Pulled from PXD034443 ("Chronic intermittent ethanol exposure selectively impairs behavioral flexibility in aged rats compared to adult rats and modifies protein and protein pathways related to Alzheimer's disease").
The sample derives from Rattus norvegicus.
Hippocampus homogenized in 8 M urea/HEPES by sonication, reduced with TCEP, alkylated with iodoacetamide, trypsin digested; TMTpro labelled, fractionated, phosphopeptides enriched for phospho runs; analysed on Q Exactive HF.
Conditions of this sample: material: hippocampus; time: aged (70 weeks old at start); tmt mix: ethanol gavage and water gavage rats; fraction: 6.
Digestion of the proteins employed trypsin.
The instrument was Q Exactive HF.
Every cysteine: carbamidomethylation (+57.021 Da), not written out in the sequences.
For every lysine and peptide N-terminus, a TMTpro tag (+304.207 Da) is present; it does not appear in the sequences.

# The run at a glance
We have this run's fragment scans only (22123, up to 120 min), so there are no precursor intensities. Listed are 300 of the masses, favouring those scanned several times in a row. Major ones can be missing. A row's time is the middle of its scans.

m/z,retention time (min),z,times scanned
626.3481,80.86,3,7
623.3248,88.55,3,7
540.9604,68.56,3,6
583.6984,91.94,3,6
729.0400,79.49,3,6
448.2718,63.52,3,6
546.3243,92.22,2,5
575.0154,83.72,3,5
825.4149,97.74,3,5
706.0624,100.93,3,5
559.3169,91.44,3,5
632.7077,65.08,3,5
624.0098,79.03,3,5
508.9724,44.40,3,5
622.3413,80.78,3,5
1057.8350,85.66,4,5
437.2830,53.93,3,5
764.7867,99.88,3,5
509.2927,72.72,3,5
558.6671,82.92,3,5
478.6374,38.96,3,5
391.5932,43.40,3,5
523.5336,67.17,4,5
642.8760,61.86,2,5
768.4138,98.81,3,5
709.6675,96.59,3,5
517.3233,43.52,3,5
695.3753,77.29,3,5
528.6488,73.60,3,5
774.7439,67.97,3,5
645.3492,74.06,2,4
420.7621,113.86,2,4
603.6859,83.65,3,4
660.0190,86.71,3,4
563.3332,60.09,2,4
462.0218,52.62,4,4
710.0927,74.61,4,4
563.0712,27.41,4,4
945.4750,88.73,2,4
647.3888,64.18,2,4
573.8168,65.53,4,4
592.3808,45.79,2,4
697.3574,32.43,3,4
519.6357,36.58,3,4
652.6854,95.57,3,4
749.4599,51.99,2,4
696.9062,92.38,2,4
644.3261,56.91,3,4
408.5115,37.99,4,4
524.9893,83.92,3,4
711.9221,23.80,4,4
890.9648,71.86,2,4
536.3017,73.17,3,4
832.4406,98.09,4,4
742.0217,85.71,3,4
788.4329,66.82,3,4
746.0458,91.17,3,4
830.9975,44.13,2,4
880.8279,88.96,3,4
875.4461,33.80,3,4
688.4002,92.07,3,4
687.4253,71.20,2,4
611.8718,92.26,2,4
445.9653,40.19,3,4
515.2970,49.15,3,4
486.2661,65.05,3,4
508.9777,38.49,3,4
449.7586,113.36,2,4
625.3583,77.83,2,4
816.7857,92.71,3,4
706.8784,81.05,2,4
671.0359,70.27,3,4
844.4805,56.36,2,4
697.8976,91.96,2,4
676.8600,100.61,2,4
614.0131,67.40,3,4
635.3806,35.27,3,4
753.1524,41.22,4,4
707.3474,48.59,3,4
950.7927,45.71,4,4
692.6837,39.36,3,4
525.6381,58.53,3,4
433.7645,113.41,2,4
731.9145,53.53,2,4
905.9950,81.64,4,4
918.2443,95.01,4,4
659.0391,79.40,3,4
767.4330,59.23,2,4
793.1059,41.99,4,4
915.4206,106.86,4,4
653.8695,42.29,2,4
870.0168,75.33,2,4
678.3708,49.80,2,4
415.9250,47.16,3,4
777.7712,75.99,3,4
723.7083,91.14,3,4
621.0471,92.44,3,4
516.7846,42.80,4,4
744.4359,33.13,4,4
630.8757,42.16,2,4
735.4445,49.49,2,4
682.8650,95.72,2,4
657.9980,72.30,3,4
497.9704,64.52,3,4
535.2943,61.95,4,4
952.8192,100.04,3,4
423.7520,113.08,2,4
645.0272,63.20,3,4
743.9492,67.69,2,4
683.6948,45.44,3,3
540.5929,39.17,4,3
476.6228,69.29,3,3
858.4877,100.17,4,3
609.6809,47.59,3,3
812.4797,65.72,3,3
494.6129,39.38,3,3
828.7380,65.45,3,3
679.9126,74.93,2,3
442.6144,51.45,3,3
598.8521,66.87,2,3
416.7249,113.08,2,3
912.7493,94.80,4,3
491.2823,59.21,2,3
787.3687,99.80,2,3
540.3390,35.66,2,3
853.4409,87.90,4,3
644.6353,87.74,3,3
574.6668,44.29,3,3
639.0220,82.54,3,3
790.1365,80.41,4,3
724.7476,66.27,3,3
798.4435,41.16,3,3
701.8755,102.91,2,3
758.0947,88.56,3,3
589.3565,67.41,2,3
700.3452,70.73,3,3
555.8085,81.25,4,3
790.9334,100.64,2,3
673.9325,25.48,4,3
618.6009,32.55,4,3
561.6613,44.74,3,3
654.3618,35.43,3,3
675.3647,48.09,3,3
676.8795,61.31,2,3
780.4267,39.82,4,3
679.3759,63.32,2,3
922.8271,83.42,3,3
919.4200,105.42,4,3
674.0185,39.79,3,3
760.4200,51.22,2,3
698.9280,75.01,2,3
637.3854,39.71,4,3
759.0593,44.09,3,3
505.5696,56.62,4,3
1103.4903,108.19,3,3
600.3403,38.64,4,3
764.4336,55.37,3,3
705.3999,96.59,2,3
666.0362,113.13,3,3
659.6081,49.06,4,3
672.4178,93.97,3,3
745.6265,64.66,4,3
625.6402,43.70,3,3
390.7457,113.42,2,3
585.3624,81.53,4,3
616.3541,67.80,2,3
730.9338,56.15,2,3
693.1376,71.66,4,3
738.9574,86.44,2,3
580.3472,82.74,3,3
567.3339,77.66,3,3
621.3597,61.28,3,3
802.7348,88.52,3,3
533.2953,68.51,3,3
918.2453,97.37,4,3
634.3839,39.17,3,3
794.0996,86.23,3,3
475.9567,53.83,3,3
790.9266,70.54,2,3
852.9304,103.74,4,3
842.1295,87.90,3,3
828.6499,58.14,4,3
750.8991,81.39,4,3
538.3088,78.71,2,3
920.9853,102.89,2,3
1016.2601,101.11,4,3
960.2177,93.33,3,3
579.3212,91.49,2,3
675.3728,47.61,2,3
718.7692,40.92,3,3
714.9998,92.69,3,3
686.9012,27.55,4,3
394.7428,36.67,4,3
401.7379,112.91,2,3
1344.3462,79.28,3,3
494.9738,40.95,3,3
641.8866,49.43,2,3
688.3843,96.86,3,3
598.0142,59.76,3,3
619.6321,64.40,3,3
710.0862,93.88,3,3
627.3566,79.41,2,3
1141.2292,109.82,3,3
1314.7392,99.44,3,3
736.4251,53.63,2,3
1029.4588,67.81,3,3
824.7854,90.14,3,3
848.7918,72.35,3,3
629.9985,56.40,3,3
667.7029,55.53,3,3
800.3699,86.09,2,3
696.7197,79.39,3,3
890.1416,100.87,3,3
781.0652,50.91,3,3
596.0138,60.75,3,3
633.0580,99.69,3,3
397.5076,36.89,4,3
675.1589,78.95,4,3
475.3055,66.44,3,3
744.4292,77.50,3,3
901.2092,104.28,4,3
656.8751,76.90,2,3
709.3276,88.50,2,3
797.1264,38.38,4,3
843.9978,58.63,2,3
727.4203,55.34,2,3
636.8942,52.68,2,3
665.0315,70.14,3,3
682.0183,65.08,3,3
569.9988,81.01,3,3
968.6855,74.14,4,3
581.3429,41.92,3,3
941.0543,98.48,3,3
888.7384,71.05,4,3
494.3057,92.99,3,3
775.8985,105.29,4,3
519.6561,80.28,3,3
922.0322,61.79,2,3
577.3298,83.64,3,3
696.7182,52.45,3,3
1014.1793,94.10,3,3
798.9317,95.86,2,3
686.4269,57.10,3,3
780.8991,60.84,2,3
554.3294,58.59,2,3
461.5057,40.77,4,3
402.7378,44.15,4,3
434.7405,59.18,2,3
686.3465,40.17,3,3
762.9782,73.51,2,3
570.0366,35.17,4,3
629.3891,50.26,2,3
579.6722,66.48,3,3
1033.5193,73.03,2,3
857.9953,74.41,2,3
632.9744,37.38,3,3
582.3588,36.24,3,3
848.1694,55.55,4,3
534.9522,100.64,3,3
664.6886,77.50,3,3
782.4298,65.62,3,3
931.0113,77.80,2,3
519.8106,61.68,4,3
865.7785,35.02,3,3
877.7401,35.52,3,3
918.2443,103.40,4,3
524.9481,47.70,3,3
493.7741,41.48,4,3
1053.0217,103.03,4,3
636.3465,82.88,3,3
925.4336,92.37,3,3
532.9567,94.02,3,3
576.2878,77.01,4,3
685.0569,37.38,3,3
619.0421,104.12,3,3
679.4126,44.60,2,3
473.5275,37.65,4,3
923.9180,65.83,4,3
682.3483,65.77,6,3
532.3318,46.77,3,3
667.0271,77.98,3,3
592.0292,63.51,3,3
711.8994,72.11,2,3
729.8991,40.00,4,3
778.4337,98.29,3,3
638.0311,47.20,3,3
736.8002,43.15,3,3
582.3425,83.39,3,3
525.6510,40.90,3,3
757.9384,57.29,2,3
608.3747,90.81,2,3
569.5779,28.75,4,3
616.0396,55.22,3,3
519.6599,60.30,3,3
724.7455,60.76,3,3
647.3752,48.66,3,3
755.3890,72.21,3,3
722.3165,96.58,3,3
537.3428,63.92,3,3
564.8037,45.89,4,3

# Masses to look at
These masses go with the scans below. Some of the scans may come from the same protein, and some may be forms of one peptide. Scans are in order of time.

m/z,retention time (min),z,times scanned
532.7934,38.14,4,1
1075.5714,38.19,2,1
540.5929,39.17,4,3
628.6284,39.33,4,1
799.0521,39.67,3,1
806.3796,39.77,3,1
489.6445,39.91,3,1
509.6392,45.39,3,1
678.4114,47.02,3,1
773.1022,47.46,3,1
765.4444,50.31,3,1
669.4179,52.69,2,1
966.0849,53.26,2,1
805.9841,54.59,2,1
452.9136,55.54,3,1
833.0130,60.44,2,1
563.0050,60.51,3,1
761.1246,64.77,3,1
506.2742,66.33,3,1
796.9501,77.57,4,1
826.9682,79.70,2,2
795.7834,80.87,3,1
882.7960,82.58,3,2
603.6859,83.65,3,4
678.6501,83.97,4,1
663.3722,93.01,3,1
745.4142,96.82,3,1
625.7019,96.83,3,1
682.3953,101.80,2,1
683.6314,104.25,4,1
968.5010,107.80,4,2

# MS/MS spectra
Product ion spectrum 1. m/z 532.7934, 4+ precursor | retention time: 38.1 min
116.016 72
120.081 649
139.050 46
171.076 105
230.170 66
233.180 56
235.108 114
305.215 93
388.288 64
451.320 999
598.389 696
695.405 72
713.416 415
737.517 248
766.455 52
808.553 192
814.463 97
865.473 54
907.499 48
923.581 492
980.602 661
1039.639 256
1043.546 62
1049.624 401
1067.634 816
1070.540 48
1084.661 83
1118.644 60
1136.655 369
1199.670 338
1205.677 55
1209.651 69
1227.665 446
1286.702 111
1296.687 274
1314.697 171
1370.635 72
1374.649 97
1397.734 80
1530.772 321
Peak labels:
y1 +K	451.320
y2 +F	598.389
y3 +D	713.416
y4 +T	814.463
b1 +K	737.517
b2 +A	808.553
b3 +D	923.581
b4 +G	980.602
b5 +S	1067.634
b6 +C	1227.665
b7 +S	1314.697
b9 +TD	1530.772
y3-H2O	695.405
b5-H2O	1049.624
b6-H2O	1209.651
b7-H2O	1296.687
b8-H2O	1397.734
a5	1039.639
a6	1199.670
a7	1286.702
imm F	120.081
whole tag	305.215
Plausible peptides: {"KADGSCSTDFK": "confident, 99%"}
From: Inositol-trisphosphate 3-kinase A (Itpka, P17105)

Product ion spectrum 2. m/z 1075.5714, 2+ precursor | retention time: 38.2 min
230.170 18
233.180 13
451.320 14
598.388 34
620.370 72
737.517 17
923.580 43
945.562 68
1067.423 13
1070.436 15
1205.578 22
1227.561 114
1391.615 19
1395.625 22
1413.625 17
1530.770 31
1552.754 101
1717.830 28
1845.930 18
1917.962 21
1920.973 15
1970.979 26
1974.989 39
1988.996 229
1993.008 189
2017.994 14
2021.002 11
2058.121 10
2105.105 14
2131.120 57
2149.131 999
Peak labels:
y1 +K	451.320
y2 +F	598.388
y8	1227.561
y10 +AD	1413.625
b1 +K	737.517
b3 +AD	923.580
b9	1552.754
y10-H2O	1395.625
Plausible peptides: {"KADGSCSTDFK + a sodium ion in place of a proton (+21.982 Da) (site open)": "tentative, 40%"}
From: Inositol-trisphosphate 3-kinase A (Itpka, P17105), if the peptide is right

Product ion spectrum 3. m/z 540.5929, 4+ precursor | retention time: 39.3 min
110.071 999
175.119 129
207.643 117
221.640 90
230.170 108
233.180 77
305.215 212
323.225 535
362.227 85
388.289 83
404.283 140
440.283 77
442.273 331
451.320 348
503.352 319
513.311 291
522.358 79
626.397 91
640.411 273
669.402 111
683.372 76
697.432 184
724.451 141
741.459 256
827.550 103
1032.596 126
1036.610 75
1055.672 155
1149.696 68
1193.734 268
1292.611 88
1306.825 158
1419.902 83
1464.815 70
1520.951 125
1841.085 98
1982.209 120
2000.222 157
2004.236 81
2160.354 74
Peak labels: none
Plausible peptides: unidentified

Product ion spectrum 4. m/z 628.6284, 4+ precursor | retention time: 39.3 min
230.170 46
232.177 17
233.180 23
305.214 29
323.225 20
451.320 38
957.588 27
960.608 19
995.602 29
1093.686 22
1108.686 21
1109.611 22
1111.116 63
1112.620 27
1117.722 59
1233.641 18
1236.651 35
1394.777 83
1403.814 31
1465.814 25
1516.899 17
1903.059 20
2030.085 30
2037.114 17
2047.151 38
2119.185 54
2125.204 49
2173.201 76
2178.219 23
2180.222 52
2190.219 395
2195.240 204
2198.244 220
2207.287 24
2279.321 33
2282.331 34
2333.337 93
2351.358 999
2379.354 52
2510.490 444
Peak labels:
y1 +K	451.320
y4 +AYK	1117.722
y7 +GND	1403.814
y8 +L	1516.899
b3 +EKE	995.602
b4 +L	1108.686
b7 +GND	1394.777
b8 +A	1465.814
whole tag	305.214
Plausible peptides: {"EKELGNDAYKK": "fairly confident, 90%"}
From: Stress-induced-phosphoprotein 1 (Stip1, O35814)

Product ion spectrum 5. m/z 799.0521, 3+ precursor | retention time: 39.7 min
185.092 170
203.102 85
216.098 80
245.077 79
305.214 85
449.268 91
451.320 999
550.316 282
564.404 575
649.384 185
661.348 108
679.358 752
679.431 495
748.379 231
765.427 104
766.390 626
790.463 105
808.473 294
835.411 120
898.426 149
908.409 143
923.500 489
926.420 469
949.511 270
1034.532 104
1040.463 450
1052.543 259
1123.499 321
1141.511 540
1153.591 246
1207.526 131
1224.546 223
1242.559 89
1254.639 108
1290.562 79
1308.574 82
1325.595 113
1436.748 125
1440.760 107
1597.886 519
Peak labels:
y1 +K	451.320
y2 +L	564.404
y3 +D	679.431
y4 +E	808.473
y5 +D	923.500
y6 +E	1052.543
y7 +T	1153.591
y8 +T	1254.639
b2 +GS	449.268
b3 +T	550.316
b4 +E	679.358
b5 +S	766.390
b6 +C	926.420
b7 +N	1040.463
b8 +T	1141.511
b9 +T	1242.559
y4-H2O	790.463
y6-H2O	1034.532
b4-H2O	661.348
b5-H2O	748.379
b6-H2O	908.409
b8-H2O	1123.499
b9-H2O	1224.546
b10-H2O	1325.595
a6	898.426
int(TT-H2O)	185.092
int(TT)	203.102
int(NT)	216.098
int(ED)	245.077
whole tag	305.214
Plausible peptides: {"GSTESCNTTTEDEDLK": "confident, 99%"}
From: Calcium/calmodulin-dependent protein kinase type II subunit gamma (Camk2g, P11730)

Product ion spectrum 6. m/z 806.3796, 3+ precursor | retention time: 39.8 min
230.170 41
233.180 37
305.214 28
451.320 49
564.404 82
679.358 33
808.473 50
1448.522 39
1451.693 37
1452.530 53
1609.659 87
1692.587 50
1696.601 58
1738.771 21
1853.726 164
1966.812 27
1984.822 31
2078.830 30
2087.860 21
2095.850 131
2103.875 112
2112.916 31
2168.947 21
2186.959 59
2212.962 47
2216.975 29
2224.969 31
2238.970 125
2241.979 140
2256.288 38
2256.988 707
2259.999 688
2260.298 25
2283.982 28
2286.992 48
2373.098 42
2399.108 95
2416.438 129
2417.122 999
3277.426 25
Peak labels:
y1 +K	451.320
y2 +L	564.404
y4 +ED	808.473
y12	1738.771
b4	679.358
b12	1609.659
b14 +ED	1853.726
b15 +L	1966.812
precursor	2417.122
whole tag	305.214
Plausible peptides: {"GSTESCNTTTEDEDLK with a sodium ion in place of a proton (+21.982 Da); the site is not settled": "tentative, 40%"}
From: Calcium/calmodulin-dependent protein kinase type II subunit gamma (Camk2g, P11730), if the peptide is right

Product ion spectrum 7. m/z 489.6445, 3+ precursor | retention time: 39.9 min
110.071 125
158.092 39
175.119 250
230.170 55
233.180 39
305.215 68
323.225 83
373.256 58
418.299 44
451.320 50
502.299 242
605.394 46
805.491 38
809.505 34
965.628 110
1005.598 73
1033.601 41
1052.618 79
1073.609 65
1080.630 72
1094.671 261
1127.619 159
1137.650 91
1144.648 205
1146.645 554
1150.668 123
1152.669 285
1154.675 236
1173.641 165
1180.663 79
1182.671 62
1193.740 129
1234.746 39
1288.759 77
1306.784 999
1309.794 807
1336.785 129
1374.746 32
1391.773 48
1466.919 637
Peak labels:
y1 +R	175.119
y3 +VV	373.256
y4 +E	502.299
b1 +L	418.299
b3 +KD	965.628
b4 +E	1094.671
b5 +V	1193.740
y1-NH3	158.092
precursor	1466.919
whole tag	305.215
Plausible peptides: {"LKDEVVR": "confident, 99%"}
From: Structural maintenance of chromosomes protein 1A (Smc1a, Q9Z1M9)

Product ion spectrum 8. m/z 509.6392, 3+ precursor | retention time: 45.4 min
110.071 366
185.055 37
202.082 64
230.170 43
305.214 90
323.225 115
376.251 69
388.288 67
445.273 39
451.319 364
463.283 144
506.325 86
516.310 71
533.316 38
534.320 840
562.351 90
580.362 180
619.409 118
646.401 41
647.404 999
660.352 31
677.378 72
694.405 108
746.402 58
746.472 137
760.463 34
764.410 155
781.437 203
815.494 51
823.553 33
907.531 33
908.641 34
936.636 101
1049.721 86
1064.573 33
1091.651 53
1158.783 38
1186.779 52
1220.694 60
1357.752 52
Peak labels:
y1 +K	451.319
y2 +E	580.362
y3 +N	694.405
y4 +S	781.437
b1 +A	376.251
b2 +S	463.283
b3 +A	534.320
b4 +L	647.404
b5 +V	746.472
y2-H2O	562.351
y3-NH3	677.378
y4-NH3	764.410
b2-H2O	445.273
b3-H2O	516.310
b6-H2O	815.494
a3	506.325
a4	619.409
int(SN)	202.082
whole tag	305.214
Plausible peptides: {"ASALVSNEK": "confident, 99%"}
From: LETM1 domain containing 1 (Letmd1, B0K026)

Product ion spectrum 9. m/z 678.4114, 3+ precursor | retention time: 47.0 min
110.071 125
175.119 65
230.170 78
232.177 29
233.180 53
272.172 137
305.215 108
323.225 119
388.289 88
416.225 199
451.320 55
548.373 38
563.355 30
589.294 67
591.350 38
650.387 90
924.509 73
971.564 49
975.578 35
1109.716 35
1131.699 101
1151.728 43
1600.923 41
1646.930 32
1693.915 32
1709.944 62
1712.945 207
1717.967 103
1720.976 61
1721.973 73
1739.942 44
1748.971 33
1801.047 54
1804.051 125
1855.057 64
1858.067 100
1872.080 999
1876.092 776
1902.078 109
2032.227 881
Peak labels:
y1 +K	451.320
y2 +P	548.373
y4 +EK	1109.716
b5	924.509
whole tag	305.215
Plausible peptides: {"QQILDEKPK and a sodium ion in place of a proton (+21.982 Da), position not fixed by the fragments": "tentative, 40%"}
From: 1-phosphatidylinositol 4,5-bisphosphate phosphodiesterase beta-1 (Plcb1, P10687), if the peptide is right

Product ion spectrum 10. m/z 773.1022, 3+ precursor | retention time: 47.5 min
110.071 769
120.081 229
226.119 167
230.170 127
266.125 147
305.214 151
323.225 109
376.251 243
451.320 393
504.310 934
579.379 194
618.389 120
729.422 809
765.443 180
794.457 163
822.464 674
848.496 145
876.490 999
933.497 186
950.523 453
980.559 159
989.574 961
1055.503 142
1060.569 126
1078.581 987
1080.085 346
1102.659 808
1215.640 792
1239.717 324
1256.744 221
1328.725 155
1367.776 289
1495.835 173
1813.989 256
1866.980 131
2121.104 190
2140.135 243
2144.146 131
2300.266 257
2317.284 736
Peak labels:
y1 +K	451.320
y2 +Q	579.379
y4 +GE	765.443
y5 +G	822.464
y6 +Q	950.523
y7 +Q	1078.581
y8 +H	1215.640
y9 +I	1328.725
y13	1813.989
b1 +A	376.251
b2 +Q	504.310
b4 +PQ	729.422
b5 +F	876.490
b6 +L	989.574
b7 +I	1102.659
b8 +H	1239.717
b9 +Q	1367.776
b10 +Q	1495.835
b14	1866.980
y6-NH3	933.497
y7-H2O	1060.569
a5	848.496
precursor	2317.284
int(QP)	226.119
int(HQ)	266.125
imm H	110.071
imm F	120.081
whole tag	305.214
Plausible peptides: {"AQPQFLIHQQGGEQK": "confident, 99%"}
From: Ankyrin repeat domain containing 50 (Ankrd50, F1LWB9)

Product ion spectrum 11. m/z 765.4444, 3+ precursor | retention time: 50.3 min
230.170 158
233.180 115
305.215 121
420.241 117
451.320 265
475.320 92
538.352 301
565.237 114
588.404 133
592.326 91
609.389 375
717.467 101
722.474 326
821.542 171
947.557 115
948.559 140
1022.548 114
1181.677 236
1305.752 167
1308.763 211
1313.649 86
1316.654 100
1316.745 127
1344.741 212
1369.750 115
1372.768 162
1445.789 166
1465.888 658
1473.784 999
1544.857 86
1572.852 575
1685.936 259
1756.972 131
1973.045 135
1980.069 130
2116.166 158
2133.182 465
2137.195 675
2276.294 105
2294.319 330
Peak labels:
y1 +K	451.320
y2 +S	538.352
y3 +A	609.389
y4 +L	722.474
y5 +V	821.542
b1 +D	420.241
b5	1181.677
b6 +Y	1344.741
b7 +E	1473.784
b8 +V	1572.852
b9 +L	1685.936
b10 +A	1756.972
a6	1316.745
a7	1445.789
a8	1544.857
precursor	2294.319
whole tag	305.215
Plausible peptides: {"DKNTNYEVLASK": "confident, 99%"}
From: Diacylglycerol kinase (Dgke, A0A096UWG9)

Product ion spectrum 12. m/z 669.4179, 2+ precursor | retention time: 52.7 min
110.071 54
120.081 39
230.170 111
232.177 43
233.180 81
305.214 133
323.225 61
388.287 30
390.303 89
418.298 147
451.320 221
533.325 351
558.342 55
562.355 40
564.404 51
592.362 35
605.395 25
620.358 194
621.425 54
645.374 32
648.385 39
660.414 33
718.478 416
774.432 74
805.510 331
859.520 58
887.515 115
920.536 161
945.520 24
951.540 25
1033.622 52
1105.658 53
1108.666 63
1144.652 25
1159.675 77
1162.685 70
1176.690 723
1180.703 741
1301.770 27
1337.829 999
Peak labels:
y1 +K	451.320
y2 +L	564.404
y3 +G	621.425
y4 +P	718.478
y5 +S	805.510
y6 +D	920.536
b1 +I	418.298
b2 +D	533.325
b3 +S	620.358
b5 +PG	774.432
b6 +L	887.515
a1	390.303
a3	592.362
a6	859.520
precursor-H2O^2+	660.414
precursor	1337.829
whole tag	305.214
Plausible peptides: {"IDSPGLK": "confident, 99%"}
From: Tight junction protein ZO-1 (Tjp1, A0A0G2K2P5)

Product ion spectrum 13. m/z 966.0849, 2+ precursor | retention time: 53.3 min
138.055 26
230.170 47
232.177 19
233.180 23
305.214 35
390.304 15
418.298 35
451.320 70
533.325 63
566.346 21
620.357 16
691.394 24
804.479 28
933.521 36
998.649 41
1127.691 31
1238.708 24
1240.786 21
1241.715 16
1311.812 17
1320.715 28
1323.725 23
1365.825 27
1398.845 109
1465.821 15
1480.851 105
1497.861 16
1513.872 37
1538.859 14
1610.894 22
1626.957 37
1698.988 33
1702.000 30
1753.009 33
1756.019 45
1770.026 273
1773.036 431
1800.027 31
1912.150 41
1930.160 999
Peak labels:
y1 +K	451.320
y2 +D	566.346
y3 +K	998.649
y4 +E	1127.691
y5 +L	1240.786
y6 +A	1311.812
y7 +S	1398.845
y8 +D	1513.872
b1 +L	418.298
b2 +D	533.325
b3 +S	620.357
b4 +A	691.394
b5 +L	804.479
b6 +E	933.521
b7 +K	1365.825
b8 +D	1480.851
a1	390.304
whole tag	305.214
Plausible peptides: {"LDSALEKDK": "confident, 99%"}
From: AFG3 like matrix AAA peptidase subunit 2 (Afg3l2, F1LN92)

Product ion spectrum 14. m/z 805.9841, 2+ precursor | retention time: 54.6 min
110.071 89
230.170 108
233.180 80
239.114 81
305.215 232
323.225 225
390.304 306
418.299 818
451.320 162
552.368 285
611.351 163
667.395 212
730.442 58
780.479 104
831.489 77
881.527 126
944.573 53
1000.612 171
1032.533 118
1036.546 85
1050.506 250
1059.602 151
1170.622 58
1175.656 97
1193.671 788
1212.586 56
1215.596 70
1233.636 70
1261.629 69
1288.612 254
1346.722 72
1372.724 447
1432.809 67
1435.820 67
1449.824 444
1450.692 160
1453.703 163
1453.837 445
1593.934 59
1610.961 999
Peak labels:
y1 +K	451.320
y2 +T	552.368
y3 +D	667.395
y4 +I	780.479
y5 +T	881.527
y8 +PSQ	1193.671
b1 +L	418.299
b4 +PSQ	730.442
b5 +T	831.489
b6 +I	944.573
b7 +D	1059.602
y8-H2O	1175.656
a1	390.304
precursor	1610.961
whole tag	305.215
Plausible peptides: {"LPSQTIDTK": "confident, 99%"}
From: Ankyrin 3 (Ank3, A0ABK0M8U1)

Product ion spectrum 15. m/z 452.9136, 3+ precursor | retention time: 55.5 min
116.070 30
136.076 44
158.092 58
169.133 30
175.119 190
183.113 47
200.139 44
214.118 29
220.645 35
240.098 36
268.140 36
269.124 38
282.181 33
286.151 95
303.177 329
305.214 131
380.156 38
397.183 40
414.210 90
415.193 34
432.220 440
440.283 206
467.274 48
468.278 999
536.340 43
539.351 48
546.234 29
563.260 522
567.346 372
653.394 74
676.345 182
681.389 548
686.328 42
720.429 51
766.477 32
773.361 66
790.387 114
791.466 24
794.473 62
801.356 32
Peak labels:
y1 +R	175.119
y2 +Q	303.177
y3 +E	432.220
y4 +M	563.260
y5 +L	676.345
y6 +N	790.387
b1 +Y	468.278
b2 +V	567.346
b3 +N	681.389
b4 +L	794.473
y1-NH3	158.092
y2-NH3	286.151
y3-H2O	414.210
y3-NH3	415.193
y4-NH3	546.234
y6-NH3	773.361
a1	440.283
a2	539.351
a3	653.394
a4	766.477
int(VN)	214.118
imm Y	136.076
whole tag	305.214
Plausible peptides: {"YVNLMEQR": "confident, 99%"}
From: 1-phosphatidylinositol 4,5-bisphosphate phosphodiesterase beta-1 (Plcb1, P10687)

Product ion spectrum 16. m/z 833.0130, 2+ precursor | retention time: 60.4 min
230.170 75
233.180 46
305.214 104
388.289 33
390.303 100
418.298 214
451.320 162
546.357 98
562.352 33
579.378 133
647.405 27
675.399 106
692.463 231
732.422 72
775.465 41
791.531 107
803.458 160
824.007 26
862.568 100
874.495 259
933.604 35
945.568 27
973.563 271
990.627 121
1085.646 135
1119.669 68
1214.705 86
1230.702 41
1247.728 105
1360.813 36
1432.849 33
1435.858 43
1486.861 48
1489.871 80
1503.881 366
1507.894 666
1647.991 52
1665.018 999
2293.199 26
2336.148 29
Peak labels:
y1 +K	451.320
y2 +Q	579.378
y3 +L	692.463
y4 +V	791.531
y5 +A	862.568
y6 +A	933.604
y7 +G	990.627
y8 +E	1119.669
y9 +Q	1247.728
b1 +I	418.298
b2 +Q	546.357
b3 +E	675.399
b4 +G	732.422
b5 +A	803.458
b6 +A	874.495
b7 +V	973.563
b9 +LQ	1214.705
y2-NH3	562.352
y9-NH3	1230.702
a1	390.303
a3	647.405
a5	775.465
a7	945.568
precursor-H2O^2+	824.007
precursor	1665.018
whole tag	305.214
Plausible peptides: {"IQEGAAVLQK": "confident, 99%"}
From: ADP-ribosylation factor 4 (Arf4, P61751)

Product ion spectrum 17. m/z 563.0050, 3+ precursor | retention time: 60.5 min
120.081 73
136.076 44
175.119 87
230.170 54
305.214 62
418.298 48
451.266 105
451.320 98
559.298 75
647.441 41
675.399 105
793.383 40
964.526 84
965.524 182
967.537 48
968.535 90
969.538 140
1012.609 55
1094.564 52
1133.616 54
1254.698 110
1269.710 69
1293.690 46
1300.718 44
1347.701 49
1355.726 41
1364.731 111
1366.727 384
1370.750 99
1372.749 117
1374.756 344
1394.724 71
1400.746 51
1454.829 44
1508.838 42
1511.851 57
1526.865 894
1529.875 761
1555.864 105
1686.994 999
Peak labels: none
Plausible peptides: not identified

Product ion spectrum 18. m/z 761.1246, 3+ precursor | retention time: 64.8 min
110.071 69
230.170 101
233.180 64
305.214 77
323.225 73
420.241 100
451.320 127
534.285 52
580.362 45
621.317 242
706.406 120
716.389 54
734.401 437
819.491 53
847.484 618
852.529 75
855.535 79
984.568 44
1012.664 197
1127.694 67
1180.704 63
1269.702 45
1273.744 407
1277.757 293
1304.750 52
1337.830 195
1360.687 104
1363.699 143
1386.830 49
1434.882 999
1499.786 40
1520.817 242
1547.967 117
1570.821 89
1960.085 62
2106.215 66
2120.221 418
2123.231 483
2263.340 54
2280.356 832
Peak labels:
y1 +K	451.320
y2 +E	580.362
y3 +K	1012.664
y4 +D	1127.694
y6 +PL	1337.830
y7 +P	1434.882
y8 +L	1547.967
b1 +D	420.241
b2 +N	534.285
b3 +S	621.317
b4 +I	734.401
b5 +L	847.484
b9	1269.702
b4-H2O	716.389
a4	706.406
a5	819.491
int(PPLDKE)	984.568
whole tag	305.214
Plausible peptides: {"DNSILPPLDKEK": "confident, 99%"}
From: Tight junction protein ZO-1 (Tjp1, A0A0G2K2P5)

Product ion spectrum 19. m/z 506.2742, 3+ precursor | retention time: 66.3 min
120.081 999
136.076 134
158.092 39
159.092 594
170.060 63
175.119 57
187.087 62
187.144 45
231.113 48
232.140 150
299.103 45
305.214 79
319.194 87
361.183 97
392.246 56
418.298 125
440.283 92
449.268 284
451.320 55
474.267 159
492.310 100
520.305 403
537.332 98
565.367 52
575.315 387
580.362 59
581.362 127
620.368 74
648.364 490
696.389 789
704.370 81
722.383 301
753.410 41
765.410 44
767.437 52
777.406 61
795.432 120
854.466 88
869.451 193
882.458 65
Peak labels:
y1 +R	175.119
y2 +G	232.140
y3 +E	361.183
y4 +L	474.267
y5 +T	575.315
y6 +F	722.383
y7 +F	869.451
b1 +S	392.246
b2 +G	449.268
b3 +A	520.305
b4 +Q	648.364
b5 +F	795.432
y1-NH3	158.092
y6-H2O	704.370
a3	492.310
a4	620.368
a5	767.437
imm F	120.081
whole tag	305.214
Plausible peptides: {"SGAQFFTLEGR": "confident, 99%"}
From: Ankyrin 3 (Ank3, A0ABK0M8U1)

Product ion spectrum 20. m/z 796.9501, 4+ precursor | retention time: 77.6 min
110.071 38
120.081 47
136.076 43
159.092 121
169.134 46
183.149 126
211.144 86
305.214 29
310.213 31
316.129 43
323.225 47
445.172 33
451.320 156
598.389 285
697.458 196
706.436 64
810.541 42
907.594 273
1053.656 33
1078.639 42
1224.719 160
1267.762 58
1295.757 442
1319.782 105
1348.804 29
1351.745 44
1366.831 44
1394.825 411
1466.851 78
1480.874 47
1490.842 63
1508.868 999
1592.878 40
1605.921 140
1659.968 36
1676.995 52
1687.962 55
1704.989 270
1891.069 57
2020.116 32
Peak labels:
y1 +K	451.320
y2 +F	598.389
y3 +V	697.458
y4 +I	810.541
y5 +P	907.594
b4	1053.656
b6 +GN	1224.719
b7 +A	1295.757
b8 +V	1394.825
b9 +N	1508.868
b10 +P	1605.921
b11 +V	1704.989
b12 +W	1891.069
b13 +E	2020.116
b11-NH3	1687.962
a7	1267.762
a8	1366.831
a9	1480.874
a11	1676.995
int(PI-CO)	183.149
int(PI)	211.144
int(PIV)	310.213
int(WE)	316.129
int(WEE)	445.172
imm F	120.081
imm W	159.092
whole tag	305.214
Plausible peptides: {"KTSQGNAVNPVWEEEPIVFK": "confident, 99%"}
From: 1-phosphatidylinositol 4,5-bisphosphate phosphodiesterase beta-1 (Plcb1, P10687)

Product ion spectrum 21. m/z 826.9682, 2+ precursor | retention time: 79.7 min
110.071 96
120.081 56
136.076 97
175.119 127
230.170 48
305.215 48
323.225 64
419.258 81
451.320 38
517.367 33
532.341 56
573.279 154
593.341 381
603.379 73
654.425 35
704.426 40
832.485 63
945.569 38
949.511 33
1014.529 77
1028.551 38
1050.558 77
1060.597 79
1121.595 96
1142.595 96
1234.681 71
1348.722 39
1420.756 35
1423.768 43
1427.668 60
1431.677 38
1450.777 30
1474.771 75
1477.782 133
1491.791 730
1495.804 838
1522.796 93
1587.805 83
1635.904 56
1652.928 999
Peak labels:
y1 +R	175.119
y5	593.341
y8 +QLD	949.511
y9 +T	1050.558
y10 +A	1121.595
y11 +L	1234.681
b1 +N	419.258
b2 +L	532.341
b3 +A	603.379
b4 +T	704.426
b5 +Q	832.485
b6 +L	945.569
b7 +D	1060.597
precursor	1652.928
imm F	120.081
whole tag	305.215
Plausible peptides: {"NLATQLDSAFIR": "confident, 99%"}
From: Aldehyde dehydrogenase family 3 member B1 (Aldh3b1, Q5XI42)

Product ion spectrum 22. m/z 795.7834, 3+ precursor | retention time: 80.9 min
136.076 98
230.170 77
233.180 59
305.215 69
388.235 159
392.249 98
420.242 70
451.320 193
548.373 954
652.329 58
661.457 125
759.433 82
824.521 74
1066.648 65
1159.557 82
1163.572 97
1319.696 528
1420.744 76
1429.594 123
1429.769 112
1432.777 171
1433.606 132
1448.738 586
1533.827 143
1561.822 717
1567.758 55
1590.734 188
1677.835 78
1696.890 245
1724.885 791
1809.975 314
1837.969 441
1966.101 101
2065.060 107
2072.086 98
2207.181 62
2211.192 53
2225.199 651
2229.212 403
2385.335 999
Peak labels:
y1 +K	451.320
y2 +P	548.373
y3 +L	661.457
y4 +Y	824.521
y6 +EL	1066.648
y14	1966.101
b1 +D	420.242
b9	1319.696
b10 +E	1448.738
b11 +L	1561.822
b12 +Y	1724.885
b13 +L	1837.969
b4-NH3	759.433
a1	392.249
a10	1420.744
a11	1533.827
a12	1696.890
a13	1809.975
precursor	2385.335
imm Y	136.076
whole tag	305.215
Plausible peptides: {"DSLRPSMIDELYLPK": "confident, 99%"}
From: Serine protease inhibitor A3N (Serpina3n, P09006)

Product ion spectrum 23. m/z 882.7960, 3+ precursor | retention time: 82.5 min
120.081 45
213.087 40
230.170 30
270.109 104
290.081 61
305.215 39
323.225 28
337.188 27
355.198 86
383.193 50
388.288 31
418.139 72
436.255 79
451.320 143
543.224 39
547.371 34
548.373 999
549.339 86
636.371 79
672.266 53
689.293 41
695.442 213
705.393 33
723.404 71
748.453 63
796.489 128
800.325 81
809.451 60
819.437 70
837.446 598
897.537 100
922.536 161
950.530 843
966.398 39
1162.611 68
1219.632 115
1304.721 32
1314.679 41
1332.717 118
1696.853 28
Peak labels:
y1 +K	451.320
y2 +P	548.373
y3 +F	695.442
y4 +T	796.489
y5 +T	897.537
y8 +CEQ	1314.679
y12	1696.853
b1 +M	436.255
b2 +L	549.339
b3 +S	636.371
b4 +S	723.404
b5 +N	837.446
b6 +I	950.530
b8 +PD	1162.611
b9 +G	1219.632
b10 +I	1332.717
b4-H2O	705.393
b5-H2O	819.437
a5	809.451
a6	922.536
a10	1304.721
int(PD)	213.087
int(PDG)	270.109
int(CE)	290.081
int(IPDG)	383.193
int(CEQ)	418.139
int(PDGIC)	543.224
int(PDGICE)	672.266
imm F	120.081
whole tag	305.215
Plausible peptides: {"MLSSNIPDGICEQTTFPK": "confident, 99%"}
From: Ankyrin 3 (Ank3, A0ABK0M8U1)

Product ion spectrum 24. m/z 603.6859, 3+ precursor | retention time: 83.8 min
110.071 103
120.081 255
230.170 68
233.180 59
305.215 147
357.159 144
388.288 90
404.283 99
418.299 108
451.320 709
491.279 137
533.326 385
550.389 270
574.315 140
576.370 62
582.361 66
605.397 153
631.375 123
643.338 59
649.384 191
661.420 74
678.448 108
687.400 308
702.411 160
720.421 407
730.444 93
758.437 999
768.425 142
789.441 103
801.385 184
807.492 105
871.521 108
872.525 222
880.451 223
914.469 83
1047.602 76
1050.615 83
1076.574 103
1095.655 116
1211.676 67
Peak labels:
y1 +K	451.320
y2 +V	550.389
y3 +Q	678.448
y4 +E	807.492
b1 +L	418.299
b2 +D	533.326
b4 +PG	687.400
b5 +A	758.437
b6 +I	871.521
y3-NH3	661.420
a5	730.444
whole tag	305.215
Plausible peptides: {"LDPGAIMEQVK": "confident, 99%"}
From: Mitochondrial import inner membrane translocase subunit Tim13 (Timm13, P62076)

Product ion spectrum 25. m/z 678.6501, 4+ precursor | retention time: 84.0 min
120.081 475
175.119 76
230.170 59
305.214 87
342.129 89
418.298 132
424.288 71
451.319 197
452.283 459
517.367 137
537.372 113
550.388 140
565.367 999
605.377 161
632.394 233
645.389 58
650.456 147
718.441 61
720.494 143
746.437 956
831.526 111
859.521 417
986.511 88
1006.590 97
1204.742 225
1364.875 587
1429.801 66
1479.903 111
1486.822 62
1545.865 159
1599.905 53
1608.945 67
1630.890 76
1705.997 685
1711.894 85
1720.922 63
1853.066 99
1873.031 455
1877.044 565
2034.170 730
Peak labels:
y1 +K	451.319
y2 +V	550.388
y4 +GL	720.494
y7 +PKD	1364.875
y8 +D	1479.903
y9 +E	1608.945
y10 +P	1705.997
y11 +F	1853.066
b1 +L	418.298
b2 +V	517.367
b3 +D	632.394
b4 +N	746.437
b5 +I	859.521
b6 +F	1006.590
a4	718.441
a5	831.526
int(PED)	342.129
int(DPK)	645.389
int(PEDPKD)	986.511
imm F	120.081
whole tag	305.214
Plausible peptides: {"LVDNIFPEDPKDGLVK": "confident, 99%"}
From: EFR3 homolog A (Efr3a, A0ABK0LXL3)

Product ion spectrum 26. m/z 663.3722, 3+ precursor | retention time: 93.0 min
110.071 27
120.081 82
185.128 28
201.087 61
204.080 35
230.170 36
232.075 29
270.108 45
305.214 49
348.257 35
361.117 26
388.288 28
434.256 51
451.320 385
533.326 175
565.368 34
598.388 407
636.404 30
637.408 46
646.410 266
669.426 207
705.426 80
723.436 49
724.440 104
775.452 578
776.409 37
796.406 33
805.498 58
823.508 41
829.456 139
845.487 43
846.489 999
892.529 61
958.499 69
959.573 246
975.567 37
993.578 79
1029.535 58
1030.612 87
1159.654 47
Peak labels:
y1 +K	451.320
y2 +F	598.388
y3 +A	669.426
y4 +C	829.456
y5 +E	958.499
y6 +A	1029.535
b1 +E	434.256
b2 +V	533.326
b3 +I	646.410
b4 +E	775.452
b5 +A	846.489
b6 +I	959.573
b7 +A	1030.612
b8 +E	1159.654
int(AI)	185.128
int(EA)	201.087
int(CA-CO)	204.080
int(CA)	232.075
int(AEC)	361.117
imm F	120.081
whole tag	305.214
Plausible peptides: {"EVIEAIAECAFK": "confident, 99%"}
From: 1-phosphatidylinositol 4,5-bisphosphate phosphodiesterase beta-1 (Plcb1, P10687)

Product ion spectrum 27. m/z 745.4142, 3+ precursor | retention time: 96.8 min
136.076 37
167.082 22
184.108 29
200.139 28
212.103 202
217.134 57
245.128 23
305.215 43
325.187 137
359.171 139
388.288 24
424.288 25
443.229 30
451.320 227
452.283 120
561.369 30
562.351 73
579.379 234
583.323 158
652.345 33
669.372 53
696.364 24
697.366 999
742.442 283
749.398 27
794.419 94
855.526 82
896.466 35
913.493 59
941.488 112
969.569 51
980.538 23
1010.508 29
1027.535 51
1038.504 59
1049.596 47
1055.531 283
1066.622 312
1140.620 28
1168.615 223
Peak labels:
y1 +K	451.320
y2 +Q	579.379
y3 +Y	742.442
y4 +L	855.526
y5 +N	969.569
y6 +P	1066.622
b1 +F	452.283
b2 +M	583.323
b3 +N	697.366
b4 +P	794.419
b5 +F	941.488
b6 +N	1055.531
b7 +L	1168.615
y2-H2O	561.369
y2-NH3	562.351
y6-NH3	1049.596
b6-NH3	1038.504
a1	424.288
a3	669.372
a5	913.493
a6	1027.535
a7	1140.620
int(NP-CO)	184.108
int(NP)	212.103
int(PF-CO)	217.134
int(PF)	245.128
int(NLP)	325.187
int(NPF)	359.171
imm Y	136.076
whole tag	305.215
Plausible peptides: {"FMNPFNLPNLYQK": "confident, 99%"}
From: Stress-induced-phosphoprotein 1 (Stip1, O35814)

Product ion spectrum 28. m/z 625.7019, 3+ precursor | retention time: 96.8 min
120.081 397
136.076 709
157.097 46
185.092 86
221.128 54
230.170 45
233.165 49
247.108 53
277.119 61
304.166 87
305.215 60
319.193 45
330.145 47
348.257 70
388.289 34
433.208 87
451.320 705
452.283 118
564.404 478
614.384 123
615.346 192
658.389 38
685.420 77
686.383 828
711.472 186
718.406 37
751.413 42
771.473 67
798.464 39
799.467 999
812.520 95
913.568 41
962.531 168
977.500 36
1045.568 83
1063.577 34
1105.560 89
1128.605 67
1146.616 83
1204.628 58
Peak labels:
y1 +K	451.320
y2 +I	564.404
y3 +F	711.472
y4 +T	812.520
y5 +T	913.568
b1 +F	452.283
b2 +Y	615.346
b3 +A	686.383
b4 +L	799.467
b5 +Y	962.531
b6 +T	1063.577
b6-H2O	1045.568
b7-H2O	1146.616
a3	658.389
a4	771.473
imm F	120.081
imm Y	136.076
whole tag	305.215
Plausible peptides: {"FYALYTTFIK": "confident, 99%"}
From: LETM1 domain containing 1 (Letmd1, B0K026)

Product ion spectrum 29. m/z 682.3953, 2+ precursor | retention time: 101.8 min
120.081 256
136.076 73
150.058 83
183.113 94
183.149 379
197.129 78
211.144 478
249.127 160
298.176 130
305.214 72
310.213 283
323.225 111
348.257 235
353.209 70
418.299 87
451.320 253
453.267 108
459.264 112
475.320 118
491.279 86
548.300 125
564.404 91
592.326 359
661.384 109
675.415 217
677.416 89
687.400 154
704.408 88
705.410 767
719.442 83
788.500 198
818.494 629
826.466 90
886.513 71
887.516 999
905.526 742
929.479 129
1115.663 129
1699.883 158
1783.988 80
Peak labels:
y1 +M	150.058
y2 +V	249.127
y4 +PL	459.264
b2 +GE	491.279
b3 +T	592.326
b4 +L	705.410
b5 +L	818.494
b6 +S	905.526
b8 +PL	1115.663
b4-H2O	687.400
b6-H2O	887.516
a4	677.416
int(PL-CO)	183.149
int(PL)	211.144
int(LSP)	298.176
int(PLV)	310.213
whole tag	305.214
Plausible peptides: {"GETLLSPLVM": "confident, 99%"}
From: Tight junction protein ZO-1 (Tjp1, A0A0G2K2P5)

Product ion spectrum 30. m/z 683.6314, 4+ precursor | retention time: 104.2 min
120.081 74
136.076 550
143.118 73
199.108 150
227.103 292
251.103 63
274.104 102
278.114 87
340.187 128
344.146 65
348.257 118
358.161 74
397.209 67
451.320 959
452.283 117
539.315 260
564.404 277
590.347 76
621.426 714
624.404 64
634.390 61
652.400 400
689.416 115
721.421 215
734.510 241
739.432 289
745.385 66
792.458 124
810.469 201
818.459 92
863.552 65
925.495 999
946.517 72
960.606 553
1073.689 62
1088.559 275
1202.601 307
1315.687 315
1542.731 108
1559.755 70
Peak labels:
y1 +K	451.320
y2 +I	564.404
y3 +G	621.426
y4 +L	734.510
y5 +E	863.552
y6 +P	960.606
y7 +L	1073.689
b1 +F	452.283
b2 +S	539.315
b3 +I	652.400
b4 +S	739.432
b5 +A	810.469
b6 +D	925.495
b7 +Y	1088.559
b8 +N	1202.601
b9 +L	1315.687
b11 +ED	1559.755
b3-H2O	634.390
b4-H2O	721.421
b5-H2O	792.458
b11-NH3	1542.731
a3	624.404
int(PE-CO)	199.108
int(PE)	227.103
int(SAD)	274.104
int(YN)	278.114
int(LPE)	340.187
int(EDV)	344.146
int(LED)	358.161
int(PELG)	397.209
imm F	120.081
imm Y	136.076
Plausible peptides: {"FSISADYNLEDVLPELGIK": "confident, 99%"}
From: Serine protease inhibitor A3N (Serpina3n, P09006)

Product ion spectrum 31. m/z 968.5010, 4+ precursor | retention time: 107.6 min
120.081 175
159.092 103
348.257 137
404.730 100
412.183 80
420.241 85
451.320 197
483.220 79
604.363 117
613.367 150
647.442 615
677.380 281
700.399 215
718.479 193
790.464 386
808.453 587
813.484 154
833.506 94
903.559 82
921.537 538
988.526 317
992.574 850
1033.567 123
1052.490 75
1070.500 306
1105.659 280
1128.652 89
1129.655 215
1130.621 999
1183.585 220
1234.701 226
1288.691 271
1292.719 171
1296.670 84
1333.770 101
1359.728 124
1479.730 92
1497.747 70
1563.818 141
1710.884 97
Peak labels:
y5	613.367
y6 +S	700.399
y7 +L	813.484
y9 +GY	1033.567
y10 +P	1130.621
y12 +GT	1288.691
y13 +A	1359.728
y15 +GF	1563.818
y16 +F	1710.884
b3 +LAD	604.363
b5 +FG	808.453
b6 +L	921.537
b7 +A	992.574
b8 +I	1105.659
b9 +E	1234.701
b10 +V	1333.770
imm F	120.081
imm W	159.092
Plausible peptides: {"LADFGLAIEVQGEQQAWFGFAGTPGYLSPEVLR": "fairly confident, 90%"}
From: Calcium/calmodulin-dependent protein kinase type II subunit gamma (Camk2g, P11730)

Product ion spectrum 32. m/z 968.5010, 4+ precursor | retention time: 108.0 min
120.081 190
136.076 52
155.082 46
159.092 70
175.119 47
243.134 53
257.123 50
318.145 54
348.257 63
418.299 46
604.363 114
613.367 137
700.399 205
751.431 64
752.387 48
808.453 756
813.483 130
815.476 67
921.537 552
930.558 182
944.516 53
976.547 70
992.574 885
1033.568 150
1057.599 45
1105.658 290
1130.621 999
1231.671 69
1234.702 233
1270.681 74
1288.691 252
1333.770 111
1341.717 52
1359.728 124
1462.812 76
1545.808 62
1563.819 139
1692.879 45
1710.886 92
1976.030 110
The same precursor as scan 31 and at about the same time. Shared peaks include scan 31's y6, y7, y9, y10, y12, y13, y15 and y16.
Peak labels:
y1 +R	175.119
y5	613.367
y6 +S	700.399
y7 +L	813.483
y8 +Y	976.547
y9 +G	1033.568
y10 +P	1130.621
y11 +T	1231.671
y12 +G	1288.691
y13 +A	1359.728
y15 +GF	1563.819
y16 +F	1710.886
b1 +L	418.299
b3 +AD	604.363
b4 +F	751.431
b5 +G	808.453
b6 +L	921.537
b7 +A	992.574
b8 +I	1105.658
b9 +E	1234.702
b10 +V	1333.770
y12-H2O	1270.681
y13-H2O	1341.717
y15-H2O	1545.808
y16-H2O	1692.879
int(PG)	155.082
int(IE)	243.134
int(QQ)	257.123
int(PGY)	318.145
imm F	120.081
imm Y	136.076
imm W	159.092
Plausible peptides: {"LADFGLAIEVQGEQQAWFGFAGTPGYLSPEVLR": "fairly confident, 90%"}
From: Calcium/calmodulin-dependent protein kinase type II subunit gamma (Camk2g, P11730)

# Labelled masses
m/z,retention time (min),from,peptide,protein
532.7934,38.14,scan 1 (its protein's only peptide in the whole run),KADGSCSTDFK,Itpka (rests on one peptide)
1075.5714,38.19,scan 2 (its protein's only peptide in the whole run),"KADGSCSTDFK, carrying a sodium ion in place of a proton (+21.982 Da) at an undetermined site (only a guess)","Itpka, if the peptide is right (rests on one peptide)"
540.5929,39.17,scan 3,no label,-
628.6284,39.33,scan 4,EKELGNDAYKK,Stip1
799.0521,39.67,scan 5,GSTESCNTTTEDEDLK,Camk2g
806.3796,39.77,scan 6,"GSTESCNTTTEDEDLK plus a sodium ion in place of a proton (+21.982 Da), site not determined (only a guess)","Camk2g, if the peptide is right"
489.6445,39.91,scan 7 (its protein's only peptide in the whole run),LKDEVVR,Smc1a (rests on one peptide)
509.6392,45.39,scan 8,ASALVSNEK,Letmd1
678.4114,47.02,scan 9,QQILDEKPK with a sodium ion in place of a proton (+21.982 Da) (unlocalised) (only a guess),"Plcb1, if the peptide is right"
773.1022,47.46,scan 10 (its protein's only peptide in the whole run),AQPQFLIHQQGGEQK,Ankrd50 (rests on one peptide)
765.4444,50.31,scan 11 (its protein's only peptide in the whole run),DKNTNYEVLASK,Dgke (rests on one peptide)
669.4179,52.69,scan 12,IDSPGLK,Tjp1
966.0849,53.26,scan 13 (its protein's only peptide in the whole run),LDSALEKDK,Afg3l2 (rests on one peptide)
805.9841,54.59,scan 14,LPSQTIDTK,Ank3
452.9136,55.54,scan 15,YVNLMEQR,Plcb1
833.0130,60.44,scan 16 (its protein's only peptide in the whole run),IQEGAAVLQK,Arf4 (rests on one peptide)
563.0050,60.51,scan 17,no label,-
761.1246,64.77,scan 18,DNSILPPLDKEK,Tjp1
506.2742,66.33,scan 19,SGAQFFTLEGR,Ank3
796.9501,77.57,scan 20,KTSQGNAVNPVWEEEPIVFK,Plcb1
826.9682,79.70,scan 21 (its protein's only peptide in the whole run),NLATQLDSAFIR,Aldh3b1 (rests on one peptide)
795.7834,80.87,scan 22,DSLRPSMIDELYLPK,Serpina3n
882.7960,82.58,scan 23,MLSSNIPDGICEQTTFPK,Ank3
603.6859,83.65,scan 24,LDPGAIMEQVK,Timm13
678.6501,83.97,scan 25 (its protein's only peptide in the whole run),LVDNIFPEDPKDGLVK,Efr3a (rests on one peptide)
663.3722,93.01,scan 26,EVIEAIAECAFK,Plcb1
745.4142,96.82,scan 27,FMNPFNLPNLYQK,Stip1
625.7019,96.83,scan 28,FYALYTTFIK,Letmd1
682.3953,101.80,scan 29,GETLLSPLVM,Tjp1
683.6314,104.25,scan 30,FSISADYNLEDVLPELGIK,Serpina3n
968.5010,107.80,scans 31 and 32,LADFGLAIEVQGEQQAWFGFAGTPGYLSPEVLR,Camk2g

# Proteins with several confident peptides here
- Scans 4 and 27: 2 peptides of Stress-induced-phosphoprotein 1 (Stip1, O35814). These scans cover residues 124-136 and 228-238 of its 543 residues.
- Scans 5, 31 and 32: 2 peptides of Calcium/calmodulin-dependent protein kinase type II subunit gamma (Camk2g, P11730). These scans cover residues 155-187 and 378-393 of its 527 residues. Scan 6 may belong here too.
- Scans 8 and 28: 2 peptides of LETM1 domain containing 1 (Letmd1, B0K026). These scans cover residues 82-91 and 201-209 of its 371 residues.
- Scans 12, 18 and 29: 3 peptides of Tight junction protein ZO-1 (Tjp1, A0A0G2K2P5). These scans cover residues 910-916 and 1675-1696 of its 1765 residues.
- Scans 14, 19 and 23: 3 peptides of Ankyrin 3 (Ank3, A0ABK0M8U1). These scans cover residues 2921-2938, 3372-3380 and 3436-3446 of its 4292 residues.
- Scans 15, 20 and 26: 3 peptides of 1-phosphatidylinositol 4,5-bisphosphate phosphodiesterase beta-1 (Plcb1, P10687). These scans cover residues 390-401, 716-735 and 816-823 of its 1216 residues. Scan 9 may belong here too.
- Scans 22 and 30: 2 peptides of Serine protease inhibitor A3N (Serpina3n, P09006). These scans cover residues 299-332 of its 418 residues.